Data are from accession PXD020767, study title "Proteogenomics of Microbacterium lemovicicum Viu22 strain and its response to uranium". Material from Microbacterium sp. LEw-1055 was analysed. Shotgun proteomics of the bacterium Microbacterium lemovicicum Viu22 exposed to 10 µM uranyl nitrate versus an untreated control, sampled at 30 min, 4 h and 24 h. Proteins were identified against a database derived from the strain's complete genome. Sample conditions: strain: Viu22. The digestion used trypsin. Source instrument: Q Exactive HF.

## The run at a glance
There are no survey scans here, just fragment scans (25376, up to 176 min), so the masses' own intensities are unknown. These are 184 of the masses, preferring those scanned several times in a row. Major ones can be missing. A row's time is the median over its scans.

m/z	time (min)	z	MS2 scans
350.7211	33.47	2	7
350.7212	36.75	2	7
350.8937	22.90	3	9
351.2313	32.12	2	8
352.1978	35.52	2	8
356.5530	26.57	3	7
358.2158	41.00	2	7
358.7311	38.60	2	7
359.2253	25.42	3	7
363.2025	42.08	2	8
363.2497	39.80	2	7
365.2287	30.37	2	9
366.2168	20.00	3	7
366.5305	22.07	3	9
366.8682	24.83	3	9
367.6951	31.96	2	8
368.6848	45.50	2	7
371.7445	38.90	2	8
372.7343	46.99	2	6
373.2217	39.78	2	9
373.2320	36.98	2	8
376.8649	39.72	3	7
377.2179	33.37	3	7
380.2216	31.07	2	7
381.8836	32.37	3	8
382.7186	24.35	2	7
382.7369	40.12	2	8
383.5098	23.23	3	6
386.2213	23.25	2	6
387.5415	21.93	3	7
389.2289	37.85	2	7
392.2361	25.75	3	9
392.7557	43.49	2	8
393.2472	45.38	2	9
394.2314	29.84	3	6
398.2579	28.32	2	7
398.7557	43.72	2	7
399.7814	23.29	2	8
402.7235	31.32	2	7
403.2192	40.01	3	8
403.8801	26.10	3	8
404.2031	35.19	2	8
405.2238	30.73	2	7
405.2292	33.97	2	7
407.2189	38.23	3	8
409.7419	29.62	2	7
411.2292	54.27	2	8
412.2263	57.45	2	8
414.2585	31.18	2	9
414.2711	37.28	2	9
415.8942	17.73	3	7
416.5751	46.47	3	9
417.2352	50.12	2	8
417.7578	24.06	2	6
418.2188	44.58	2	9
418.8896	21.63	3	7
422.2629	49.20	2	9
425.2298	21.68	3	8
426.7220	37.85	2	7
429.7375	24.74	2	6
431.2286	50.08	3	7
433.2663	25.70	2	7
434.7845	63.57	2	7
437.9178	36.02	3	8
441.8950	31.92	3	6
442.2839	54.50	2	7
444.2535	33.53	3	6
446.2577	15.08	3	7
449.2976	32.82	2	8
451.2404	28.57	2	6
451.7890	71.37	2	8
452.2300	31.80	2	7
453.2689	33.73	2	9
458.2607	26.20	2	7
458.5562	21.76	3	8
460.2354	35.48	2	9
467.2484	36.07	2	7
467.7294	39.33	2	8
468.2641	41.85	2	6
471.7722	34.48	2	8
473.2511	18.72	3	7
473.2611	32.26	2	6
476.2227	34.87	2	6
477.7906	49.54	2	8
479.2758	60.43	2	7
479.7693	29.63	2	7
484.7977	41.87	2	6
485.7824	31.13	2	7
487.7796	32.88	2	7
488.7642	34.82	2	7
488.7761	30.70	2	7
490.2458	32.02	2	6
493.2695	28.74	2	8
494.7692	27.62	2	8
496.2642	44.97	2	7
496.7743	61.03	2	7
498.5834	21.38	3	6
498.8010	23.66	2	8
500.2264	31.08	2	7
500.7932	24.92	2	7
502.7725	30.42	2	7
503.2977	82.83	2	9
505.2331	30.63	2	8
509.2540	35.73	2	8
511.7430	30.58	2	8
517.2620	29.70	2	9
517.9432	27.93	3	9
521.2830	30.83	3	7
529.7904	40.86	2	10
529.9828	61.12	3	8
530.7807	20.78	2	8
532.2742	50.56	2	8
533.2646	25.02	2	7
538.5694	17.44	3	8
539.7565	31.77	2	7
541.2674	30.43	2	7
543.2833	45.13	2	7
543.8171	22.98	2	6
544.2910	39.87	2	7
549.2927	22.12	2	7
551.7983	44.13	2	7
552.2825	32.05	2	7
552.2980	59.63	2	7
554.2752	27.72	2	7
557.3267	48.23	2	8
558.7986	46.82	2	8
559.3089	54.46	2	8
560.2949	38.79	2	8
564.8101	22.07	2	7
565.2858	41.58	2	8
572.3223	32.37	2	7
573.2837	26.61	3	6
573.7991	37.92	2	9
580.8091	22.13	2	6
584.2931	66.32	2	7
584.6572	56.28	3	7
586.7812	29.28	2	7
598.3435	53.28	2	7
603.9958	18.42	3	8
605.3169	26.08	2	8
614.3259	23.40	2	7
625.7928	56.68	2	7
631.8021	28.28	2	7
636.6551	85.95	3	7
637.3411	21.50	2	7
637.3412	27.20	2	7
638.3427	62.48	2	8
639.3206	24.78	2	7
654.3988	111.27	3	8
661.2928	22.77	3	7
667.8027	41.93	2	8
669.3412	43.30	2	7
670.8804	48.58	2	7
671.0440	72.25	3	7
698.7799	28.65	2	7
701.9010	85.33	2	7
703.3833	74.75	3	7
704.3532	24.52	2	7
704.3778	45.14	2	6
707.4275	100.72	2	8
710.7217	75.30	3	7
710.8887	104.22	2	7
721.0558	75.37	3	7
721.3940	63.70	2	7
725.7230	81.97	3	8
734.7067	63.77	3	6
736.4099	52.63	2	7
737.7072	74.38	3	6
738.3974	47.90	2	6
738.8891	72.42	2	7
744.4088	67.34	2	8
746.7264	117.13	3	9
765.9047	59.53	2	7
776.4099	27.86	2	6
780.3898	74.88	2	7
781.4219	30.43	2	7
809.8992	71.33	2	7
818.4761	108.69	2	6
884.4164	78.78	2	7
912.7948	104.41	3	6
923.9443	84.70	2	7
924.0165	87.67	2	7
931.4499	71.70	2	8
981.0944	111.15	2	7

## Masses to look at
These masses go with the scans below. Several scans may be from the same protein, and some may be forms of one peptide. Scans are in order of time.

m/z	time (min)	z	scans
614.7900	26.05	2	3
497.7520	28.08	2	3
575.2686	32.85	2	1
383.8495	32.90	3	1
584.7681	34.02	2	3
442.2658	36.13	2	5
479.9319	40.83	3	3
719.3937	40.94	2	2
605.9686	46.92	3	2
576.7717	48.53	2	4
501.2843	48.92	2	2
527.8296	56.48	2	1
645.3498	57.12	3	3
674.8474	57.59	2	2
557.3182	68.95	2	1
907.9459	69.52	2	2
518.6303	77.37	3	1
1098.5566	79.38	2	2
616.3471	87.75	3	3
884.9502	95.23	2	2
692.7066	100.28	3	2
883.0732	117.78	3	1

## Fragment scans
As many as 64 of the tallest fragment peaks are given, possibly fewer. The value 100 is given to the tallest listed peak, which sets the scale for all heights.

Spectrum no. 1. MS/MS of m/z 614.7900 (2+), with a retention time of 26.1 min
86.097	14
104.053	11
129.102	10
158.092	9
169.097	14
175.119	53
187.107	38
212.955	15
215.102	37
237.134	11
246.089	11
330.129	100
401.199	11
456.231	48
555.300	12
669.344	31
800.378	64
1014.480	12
Top candidate: VDDVMNVSGHR
Match probability: 99%
Protein: Acetyl-coenzyme A synthetase (acsA, A0A4Y4B1X9, Microbacterium maritypicum)
Fragment assignments: 104.053 (M immonium), 158.092 (y1-17), 175.119 (y1), 187.107 (a2), 215.102 (b2), 246.089 (internal MN), 330.129 (b3), 456.231 (y4), 555.300 (y5), 669.344 (y6), 800.378 (y7), 1014.480 (y9)

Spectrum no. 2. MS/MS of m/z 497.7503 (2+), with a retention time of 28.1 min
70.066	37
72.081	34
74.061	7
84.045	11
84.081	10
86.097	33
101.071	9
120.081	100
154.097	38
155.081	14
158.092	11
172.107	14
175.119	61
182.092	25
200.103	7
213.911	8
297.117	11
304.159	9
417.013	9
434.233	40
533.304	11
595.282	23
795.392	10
Top candidate: QADFVTASR
Match probability: 85%
Fragment assignments: 72.081 (V immonium), 74.061 (T immonium), 84.045 (Q-17 immonium), 101.071 (a1), 120.081 (F immonium), 158.092 (y1-17), 172.107 (a2), 175.119 (y1), 182.092 (b2-18), 200.103 (b2), 297.117 (b3-18), 434.233 (y4), 533.304 (y5), 795.392 (y7)

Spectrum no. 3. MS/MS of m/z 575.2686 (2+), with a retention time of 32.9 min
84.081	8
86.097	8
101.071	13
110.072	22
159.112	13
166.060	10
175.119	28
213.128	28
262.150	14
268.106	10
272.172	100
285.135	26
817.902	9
Top candidate: FHTETFDPR
Match probability: 90%
Fragment assignments: 110.072 (H immonium), 175.119 (y1), 272.172 (y2), 285.135 (b2)

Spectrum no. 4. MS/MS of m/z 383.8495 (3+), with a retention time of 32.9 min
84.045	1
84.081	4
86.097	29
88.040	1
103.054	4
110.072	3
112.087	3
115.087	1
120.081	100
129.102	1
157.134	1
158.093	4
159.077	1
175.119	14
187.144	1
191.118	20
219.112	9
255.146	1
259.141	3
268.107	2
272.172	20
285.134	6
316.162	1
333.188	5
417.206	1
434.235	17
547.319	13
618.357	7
Same neutral mass as scan 3, at another charge and at about the same time. Recurring here: scan 3's b2, y1 and y2.
Top candidate: FHTETFDPR
Match probability: 90%
Fragment assignments: 84.045 (E-18 immonium), 88.040 (D immonium), 110.072 (H immonium), 112.087 (R-17 immonium), 120.081 (F immonium), 158.093 (y1-17), 175.119 (y1), 255.146 (y2-17), 272.172 (y2), 285.134 (b2)
Probably mixed in: FAITGTR, 2+, precursor 383.22. Ions: 219.112 (b2), 333.188 (y3), 434.235 (y4), 547.319 (y5), 618.357 (y6)

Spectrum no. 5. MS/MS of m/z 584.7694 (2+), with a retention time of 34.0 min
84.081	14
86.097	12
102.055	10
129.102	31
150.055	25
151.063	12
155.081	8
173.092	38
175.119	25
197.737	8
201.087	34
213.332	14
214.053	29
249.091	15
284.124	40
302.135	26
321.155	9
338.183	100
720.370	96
Top candidate: AETM(ox)PLGDYR
Match probability: 99%
Fragment assignments: 86.097 (L/I immonium), 102.055 (E immonium), 173.092 (a2), 175.119 (y1), 201.087 (b2), 249.091 (internal TM(ox)), 284.124 (b3-18), 302.135 (b3), 321.155 (y2-17), 338.183 (y2), 720.370 (y6)

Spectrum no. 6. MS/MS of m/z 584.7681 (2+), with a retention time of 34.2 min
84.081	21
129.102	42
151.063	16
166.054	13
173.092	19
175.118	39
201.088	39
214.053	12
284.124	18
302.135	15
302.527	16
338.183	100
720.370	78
Same precursor as scan 5 and at about the same time. The peaks in common include scan 5's b2, b3, y1, y2 and y6.
Top candidate: AETM(ox)PLGDYR
Match probability: 99%
Fragment assignments: 173.092 (a2), 175.118 (y1), 201.088 (b2), 284.124 (b3-18), 302.135 (b3), 338.183 (y2), 720.370 (y6)

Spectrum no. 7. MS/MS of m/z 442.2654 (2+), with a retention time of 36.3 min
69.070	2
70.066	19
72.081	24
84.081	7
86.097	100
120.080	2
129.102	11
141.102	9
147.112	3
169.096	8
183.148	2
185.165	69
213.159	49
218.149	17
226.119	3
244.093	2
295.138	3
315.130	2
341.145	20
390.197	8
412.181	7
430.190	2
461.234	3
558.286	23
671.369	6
Top candidate: LVIPAGDAK
Match probability: 99%
Fragment assignments: 70.066 (P immonium), 72.081 (V immonium), 84.081 (K-17 immonium), 86.097 (L/I immonium), 129.102 (y1-18), 141.102 (internal PA-28), 147.112 (y1), 169.096 (internal PA), 185.165 (a2), 213.159 (b2), 218.149 (y2), 226.119 (internal PAG), 244.093 (internal AGD), 315.130 (internal AGDA), 341.145 (internal PAGD), 390.197 (y4), 412.181 (internal PAGDA), 461.234 (y5), 558.286 (y6), 671.369 (y7)

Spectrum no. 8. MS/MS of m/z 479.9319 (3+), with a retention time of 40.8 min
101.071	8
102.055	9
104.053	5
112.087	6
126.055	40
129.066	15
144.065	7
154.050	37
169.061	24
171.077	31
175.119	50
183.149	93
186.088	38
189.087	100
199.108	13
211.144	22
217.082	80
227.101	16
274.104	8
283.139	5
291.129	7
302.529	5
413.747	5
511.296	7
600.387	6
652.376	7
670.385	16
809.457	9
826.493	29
Top candidate: SEGQPIPEVGLRR
Match probability: 90%
Fragment assignments: 101.071 (Q immonium), 102.055 (E immonium), 112.087 (R-17 immonium), 175.119 (y1), 183.149 (internal PI-28), 186.088 (internal GQ), 189.087 (a2), 199.108 (internal PE-28), 211.144 (internal PI), 217.082 (b2), 227.101 (internal PE), 274.104 (b3), 283.139 (internal GQP), 413.747 (y7^2), 600.387 (y5), 652.376 (internal PEVGLR), 809.457 (y7-17), 826.493 (y7)

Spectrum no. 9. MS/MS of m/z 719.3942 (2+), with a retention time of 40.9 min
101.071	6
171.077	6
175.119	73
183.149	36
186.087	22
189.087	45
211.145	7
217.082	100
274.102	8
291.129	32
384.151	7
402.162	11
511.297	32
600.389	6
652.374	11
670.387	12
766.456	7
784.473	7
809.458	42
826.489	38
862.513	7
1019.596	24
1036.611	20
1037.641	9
Same neutral mass as scan 8, at another charge and at about the same time. The peaks in common include that scan's b2, b3, y1, y5 and y7.
Top candidate: SEGQPIPEVGLRR
Match probability: 99%
Fragment assignments: 101.071 (Q immonium), 175.119 (y1), 183.149 (internal PI-28), 186.087 (internal GQ), 189.087 (a2), 211.145 (internal PI), 217.082 (b2), 274.102 (b3), 384.151 (b4-18), 402.162 (b4), 600.389 (y5), 652.374 (internal PEVGLR), 809.458 (y7-17), 826.489 (y7), 1019.596 (y9-17)

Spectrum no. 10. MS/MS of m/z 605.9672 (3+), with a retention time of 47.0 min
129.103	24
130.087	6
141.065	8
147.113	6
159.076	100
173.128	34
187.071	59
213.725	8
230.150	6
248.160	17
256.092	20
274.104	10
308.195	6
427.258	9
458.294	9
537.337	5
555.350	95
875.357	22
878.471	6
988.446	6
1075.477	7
Top candidate: DASLDELGHHADPPLTK
Match probability: 99%
Protein: Probable cell division protein WhiA (whiA, A0A2T7WJK1, Microbacterium testaceum)
Fragment assignments: 129.103 (y1-18), 130.087 (y1-17), 147.113 (y1), 159.076 (a2), 187.071 (b2), 230.150 (y2-18), 248.160 (y2), 256.092 (b3-18), 274.104 (b3), 308.195 (internal PPL), 458.294 (y4), 537.337 (y5-18), 555.350 (y5), 878.471 (y8), 1075.477 (b10)

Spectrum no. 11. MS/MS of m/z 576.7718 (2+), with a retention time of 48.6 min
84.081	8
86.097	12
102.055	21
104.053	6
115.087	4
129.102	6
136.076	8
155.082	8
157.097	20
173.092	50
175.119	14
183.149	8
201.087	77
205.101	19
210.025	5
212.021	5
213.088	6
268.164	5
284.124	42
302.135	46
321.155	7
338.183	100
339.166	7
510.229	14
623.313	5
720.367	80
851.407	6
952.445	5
Compared with scan 6, the neutral mass is about 15.99 Da lighter. The peaks in common include scan 6's b2, b3, y1, y2 and y6.
Top candidate: AETMPLGDYR
Match probability: 99%
Fragment assignments: 86.097 (L/I immonium), 102.055 (E immonium), 104.053 (M immonium), 136.076 (Y immonium), 173.092 (a2), 175.119 (y1), 201.087 (b2), 268.164 (internal PLG), 284.124 (b3-18), 302.135 (b3), 321.155 (y2-17), 338.183 (y2), 510.229 (y4), 623.313 (y5), 720.367 (y6), 851.407 (y7)

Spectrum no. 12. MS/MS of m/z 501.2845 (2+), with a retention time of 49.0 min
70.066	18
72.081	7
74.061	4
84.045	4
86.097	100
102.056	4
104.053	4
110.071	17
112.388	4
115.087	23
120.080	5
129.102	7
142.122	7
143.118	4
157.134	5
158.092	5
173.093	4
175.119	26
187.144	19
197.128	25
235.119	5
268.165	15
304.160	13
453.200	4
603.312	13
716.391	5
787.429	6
Top candidate: ITALGLEER
Match probability: 99%
Fragment assignments: 74.061 (T immonium), 84.045 (E-18 immonium), 86.097 (L/I immonium), 102.056 (E immonium), 158.092 (y1-17), 173.093 (internal TA), 175.119 (y1), 187.144 (a2), 197.128 (b2-18), 268.165 (b3-18), 304.160 (y2), 603.312 (y5), 716.391 (y6), 787.429 (y7)

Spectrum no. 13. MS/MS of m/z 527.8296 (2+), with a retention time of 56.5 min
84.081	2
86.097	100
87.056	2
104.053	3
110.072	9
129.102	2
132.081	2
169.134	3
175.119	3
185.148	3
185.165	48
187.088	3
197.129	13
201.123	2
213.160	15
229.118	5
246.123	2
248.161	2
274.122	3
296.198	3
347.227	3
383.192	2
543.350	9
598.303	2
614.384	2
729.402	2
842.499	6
Top candidate: IVLDAPVVTK
Match probability: 99%
Protein: Sugar ABC transporter substrate-binding protein (MTE01_28150, A0A4Y3QS47, Microbacterium testaceum)
Fragment assignments: 84.081 (K-17 immonium), 86.097 (L/I immonium), 129.102 (y1-18), 169.134 (internal PV-28), 185.165 (a2), 197.129 (internal PV), 201.123 (internal VT), 213.160 (b2), 229.118 (internal LD), 248.161 (y2), 296.198 (internal PVV), 347.227 (y3), 383.192 (internal DAPV), 543.350 (y5), 614.384 (y6), 842.499 (y8)

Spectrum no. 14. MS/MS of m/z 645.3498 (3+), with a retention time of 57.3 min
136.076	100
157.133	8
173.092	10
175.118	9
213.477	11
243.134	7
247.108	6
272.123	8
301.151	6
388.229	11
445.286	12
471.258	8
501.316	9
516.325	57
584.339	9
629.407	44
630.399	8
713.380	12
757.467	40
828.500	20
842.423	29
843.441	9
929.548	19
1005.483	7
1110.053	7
Top candidate: KAEAALEEYTAQLAAARK
Match probability: 99%
Fragment assignments: 136.076 (Y immonium), 173.092 (internal TA), 243.134 (internal LE), 272.123 (internal AEA), 301.151 (internal TAQ), 445.286 (y4), 471.258 (b5), 516.325 (y5), 584.339 (b6), 629.407 (y6), 713.380 (b7), 757.467 (y7), 828.500 (y8), 842.423 (b8), 929.548 (y9), 1005.483 (b9)

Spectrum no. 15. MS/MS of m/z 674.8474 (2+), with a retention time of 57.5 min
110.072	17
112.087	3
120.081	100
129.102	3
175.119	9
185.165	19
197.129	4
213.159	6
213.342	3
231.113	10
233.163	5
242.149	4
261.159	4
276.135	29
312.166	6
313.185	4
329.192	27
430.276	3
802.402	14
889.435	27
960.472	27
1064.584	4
Top candidate: GAFLASGSLSEPGR
Match probability: 80%
Lower-ranked matches: GAFLASGTLSDPGR (10%)
Fragment assignments for the leading candidate: 112.087 (R-17 immonium), 120.081 (F immonium), 175.119 (y1), 233.163 (internal FL-28), 261.159 (internal FL), 276.135 (b3), 312.166 (y3-17), 329.192 (y3), 802.402 (y8), 889.435 (y9), 960.472 (y10)

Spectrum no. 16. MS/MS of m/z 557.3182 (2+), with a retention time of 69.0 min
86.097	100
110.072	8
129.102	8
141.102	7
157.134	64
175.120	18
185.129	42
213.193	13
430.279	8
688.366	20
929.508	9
Top candidate: ALAGLEELAAR
Match probability: 90%
Fragment assignments: 86.097 (L/I immonium), 157.134 (a2), 175.120 (y1), 185.129 (b2), 430.279 (y4), 688.366 (y6), 929.508 (y9)

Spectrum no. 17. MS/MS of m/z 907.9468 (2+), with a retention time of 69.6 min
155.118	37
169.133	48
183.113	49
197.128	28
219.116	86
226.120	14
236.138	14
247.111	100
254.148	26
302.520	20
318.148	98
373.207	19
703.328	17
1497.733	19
Top candidate: M(ox)VAPVLDEIQSENPEK
Match probability: 90%
Fragment assignments: 169.133 (internal PV-28), 183.113 (b2-64), 197.128 (internal PV), 219.116 (a2), 247.111 (b2), 254.148 (b3-64), 318.148 (b3), 373.207 (y3), 703.328 (y6), 1497.733 (y13)

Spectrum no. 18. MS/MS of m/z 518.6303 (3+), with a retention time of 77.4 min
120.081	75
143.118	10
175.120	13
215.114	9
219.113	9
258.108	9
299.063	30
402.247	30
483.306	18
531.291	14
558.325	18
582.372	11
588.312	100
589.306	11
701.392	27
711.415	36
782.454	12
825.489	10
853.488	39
Top candidate: RGVGLVEAALGEAVGR
Match probability: 99%
Fragment assignments: 175.120 (y1), 215.114 (y2-17), 258.108 (internal GEA), 402.247 (y4), 483.306 (b5), 531.291 (y5), 582.372 (b6), 588.312 (y6), 701.392 (y7), 711.415 (b7), 782.454 (b8), 853.488 (b9)

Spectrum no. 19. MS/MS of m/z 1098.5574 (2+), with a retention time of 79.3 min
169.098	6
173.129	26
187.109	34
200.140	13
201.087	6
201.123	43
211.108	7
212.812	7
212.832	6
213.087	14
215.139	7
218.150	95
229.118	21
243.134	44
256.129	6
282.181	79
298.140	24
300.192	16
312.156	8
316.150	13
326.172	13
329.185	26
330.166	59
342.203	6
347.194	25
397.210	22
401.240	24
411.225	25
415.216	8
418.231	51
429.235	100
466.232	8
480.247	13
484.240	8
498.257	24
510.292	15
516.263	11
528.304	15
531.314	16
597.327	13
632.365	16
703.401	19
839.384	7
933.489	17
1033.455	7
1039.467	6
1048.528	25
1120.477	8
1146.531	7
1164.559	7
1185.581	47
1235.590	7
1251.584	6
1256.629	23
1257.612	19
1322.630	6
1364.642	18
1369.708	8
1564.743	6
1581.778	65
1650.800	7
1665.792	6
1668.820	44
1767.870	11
Top candidate: VSIEVSPDLAHDTEATIAEAK
Match probability: 99%
Fragment assignments: 169.098 (b2-18), 187.109 (b2), 200.140 (y2-18), 201.087 (internal EA), 201.123 (y2-17), 211.108 (internal EV-18), 213.087 (internal PD), 215.139 (internal TI), 218.150 (y2), 229.118 (internal EV), 243.134 (internal IE), 282.181 (b3-18), 298.140 (internal EVS-18), 300.192 (b3), 316.150 (internal EVS), 326.172 (internal PDL), 329.185 (y3-18), 330.166 (y3-17), 342.203 (internal IEV), 347.194 (y3), 397.210 (internal PDLA), 401.240 (a4), 411.225 (b4-18), 418.231 (y4), 429.235 (b4), 510.292 (b5-18), 528.304 (b5), 531.314 (y5), 597.327 (b6-18), 632.365 (y6), 703.401 (y7), 933.489 (y9), 1048.528 (y10), 1185.581 (y11), 1256.629 (y12), 1369.708 (y13), 1564.743 (b15), 1581.778 (y15), 1650.800 (y16-18), 1665.792 (b16), 1668.820 (y16), 1767.870 (y17)

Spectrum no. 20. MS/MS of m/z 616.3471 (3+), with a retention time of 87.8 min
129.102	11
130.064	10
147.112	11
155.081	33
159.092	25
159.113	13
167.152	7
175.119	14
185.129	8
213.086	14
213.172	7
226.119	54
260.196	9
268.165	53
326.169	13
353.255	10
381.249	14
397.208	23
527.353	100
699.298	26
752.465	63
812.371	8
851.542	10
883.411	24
Top candidate: VSGGDAPDIAIVPQPGLLK
Match probability: 90%
Protein: Sugar ABC transporter substrate-binding protein (DC432_01075, A0A2T7WZ50, Microbacterium testaceum)
Fragment assignments: 129.102 (y1-18), 147.112 (y1), 155.081 (internal PG), 159.113 (a2), 185.129 (internal IA), 213.086 (internal PD), 226.119 (b3-18), 260.196 (y2), 268.165 (internal PGL), 326.169 (internal PDI), 381.249 (internal AIVP), 397.208 (internal APDI), 527.353 (y5), 699.298 (b8), 752.465 (y7), 812.371 (b9), 883.411 (b10)

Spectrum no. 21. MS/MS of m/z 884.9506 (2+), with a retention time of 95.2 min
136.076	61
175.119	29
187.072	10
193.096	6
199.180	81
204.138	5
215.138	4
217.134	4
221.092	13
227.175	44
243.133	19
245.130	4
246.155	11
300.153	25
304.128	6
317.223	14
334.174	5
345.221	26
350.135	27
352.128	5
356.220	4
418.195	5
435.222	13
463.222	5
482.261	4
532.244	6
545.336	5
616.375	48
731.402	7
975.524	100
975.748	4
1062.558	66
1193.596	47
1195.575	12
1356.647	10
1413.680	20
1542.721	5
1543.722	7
Top candidate: ILEGYMSPFDATVVAR
Match probability: 99%
Fragment assignments: 136.076 (Y immonium), 175.119 (y1), 187.072 (internal EG), 193.096 (internal GY-28), 199.180 (a2), 215.138 (internal LE-28), 217.134 (internal PF-28), 221.092 (internal GY), 227.175 (b2), 243.133 (internal LE), 245.130 (internal PF), 246.155 (y2), 300.153 (internal LEG), 345.221 (y3), 350.135 (internal EGY), 356.220 (b3), 545.336 (y5), 616.375 (y6), 731.402 (y7), 975.524 (y9), 1062.558 (y10), 1193.596 (y11), 1356.647 (y12), 1413.680 (y13), 1542.721 (y14), 1543.722 (y14 isotope)

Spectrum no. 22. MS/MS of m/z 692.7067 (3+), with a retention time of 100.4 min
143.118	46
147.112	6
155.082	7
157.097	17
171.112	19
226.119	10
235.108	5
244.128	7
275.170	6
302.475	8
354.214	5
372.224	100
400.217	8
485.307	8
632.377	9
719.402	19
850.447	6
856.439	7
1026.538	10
Top candidate: AVGDKVILDDVTMSFLPGAK
Match probability: 90%
Fragment assignments: 143.118 (a2), 147.112 (y1), 155.082 (internal PG), 157.097 (internal VG), 171.112 (b2), 226.119 (internal PGA), 235.108 (internal SF), 244.128 (internal DK), 275.170 (y3), 354.214 (y4-18), 372.224 (y4), 400.217 (internal VGDK), 485.307 (y5), 632.377 (y6), 719.402 (y7), 850.447 (y8), 1026.538 (b10)

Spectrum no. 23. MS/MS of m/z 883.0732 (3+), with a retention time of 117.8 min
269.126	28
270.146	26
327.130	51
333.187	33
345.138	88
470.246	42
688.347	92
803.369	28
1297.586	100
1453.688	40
Top candidate: SSSTVFWNGPMGVFEFADFAHGTR
Match probability: 90%
Fragment assignments: 269.126 (internal NGP), 333.187 (y3), 345.138 (b4-18), 470.246 (y4), 688.347 (y6), 803.369 (y7), 1297.586 (y11), 1453.688 (y13)

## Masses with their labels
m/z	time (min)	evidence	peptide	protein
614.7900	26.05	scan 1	VDDVMNVSGHR	acsA
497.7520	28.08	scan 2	QADFVTASR	-
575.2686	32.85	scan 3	FHTETFDPR	-
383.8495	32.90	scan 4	FHTETFDPR	-
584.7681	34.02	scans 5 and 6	AETM(ox)PLGDYR	-
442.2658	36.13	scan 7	LVIPAGDAK	-
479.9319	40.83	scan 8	SEGQPIPEVGLRR	-
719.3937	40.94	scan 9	SEGQPIPEVGLRR	-
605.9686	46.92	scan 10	DASLDELGHHADPPLTK	whiA
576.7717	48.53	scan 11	AETMPLGDYR	-
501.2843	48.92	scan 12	ITALGLEER	-
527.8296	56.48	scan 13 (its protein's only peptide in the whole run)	IVLDAPVVTK	Sugar ABC transporter substrate-binding protein (A0A4Y3QS47) (rests on one peptide)
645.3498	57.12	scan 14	KAEAALEEYTAQLAAARK	-
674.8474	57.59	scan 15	GAFLASGSLSEPGR (uncertain)	-
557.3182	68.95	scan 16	ALAGLEELAAR	-
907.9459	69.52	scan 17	M(ox)VAPVLDEIQSENPEK	-
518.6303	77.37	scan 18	RGVGLVEAALGEAVGR	-
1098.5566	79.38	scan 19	VSIEVSPDLAHDTEATIAEAK	-
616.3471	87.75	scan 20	VSGGDAPDIAIVPQPGLLK	Sugar ABC transporter substrate-binding protein (A0A2T7WZ50)
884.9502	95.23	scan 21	ILEGYMSPFDATVVAR	-
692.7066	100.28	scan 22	AVGDKVILDDVTMSFLPGAK	-
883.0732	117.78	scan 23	SSSTVFWNGPMGVFEFADFAHGTR	-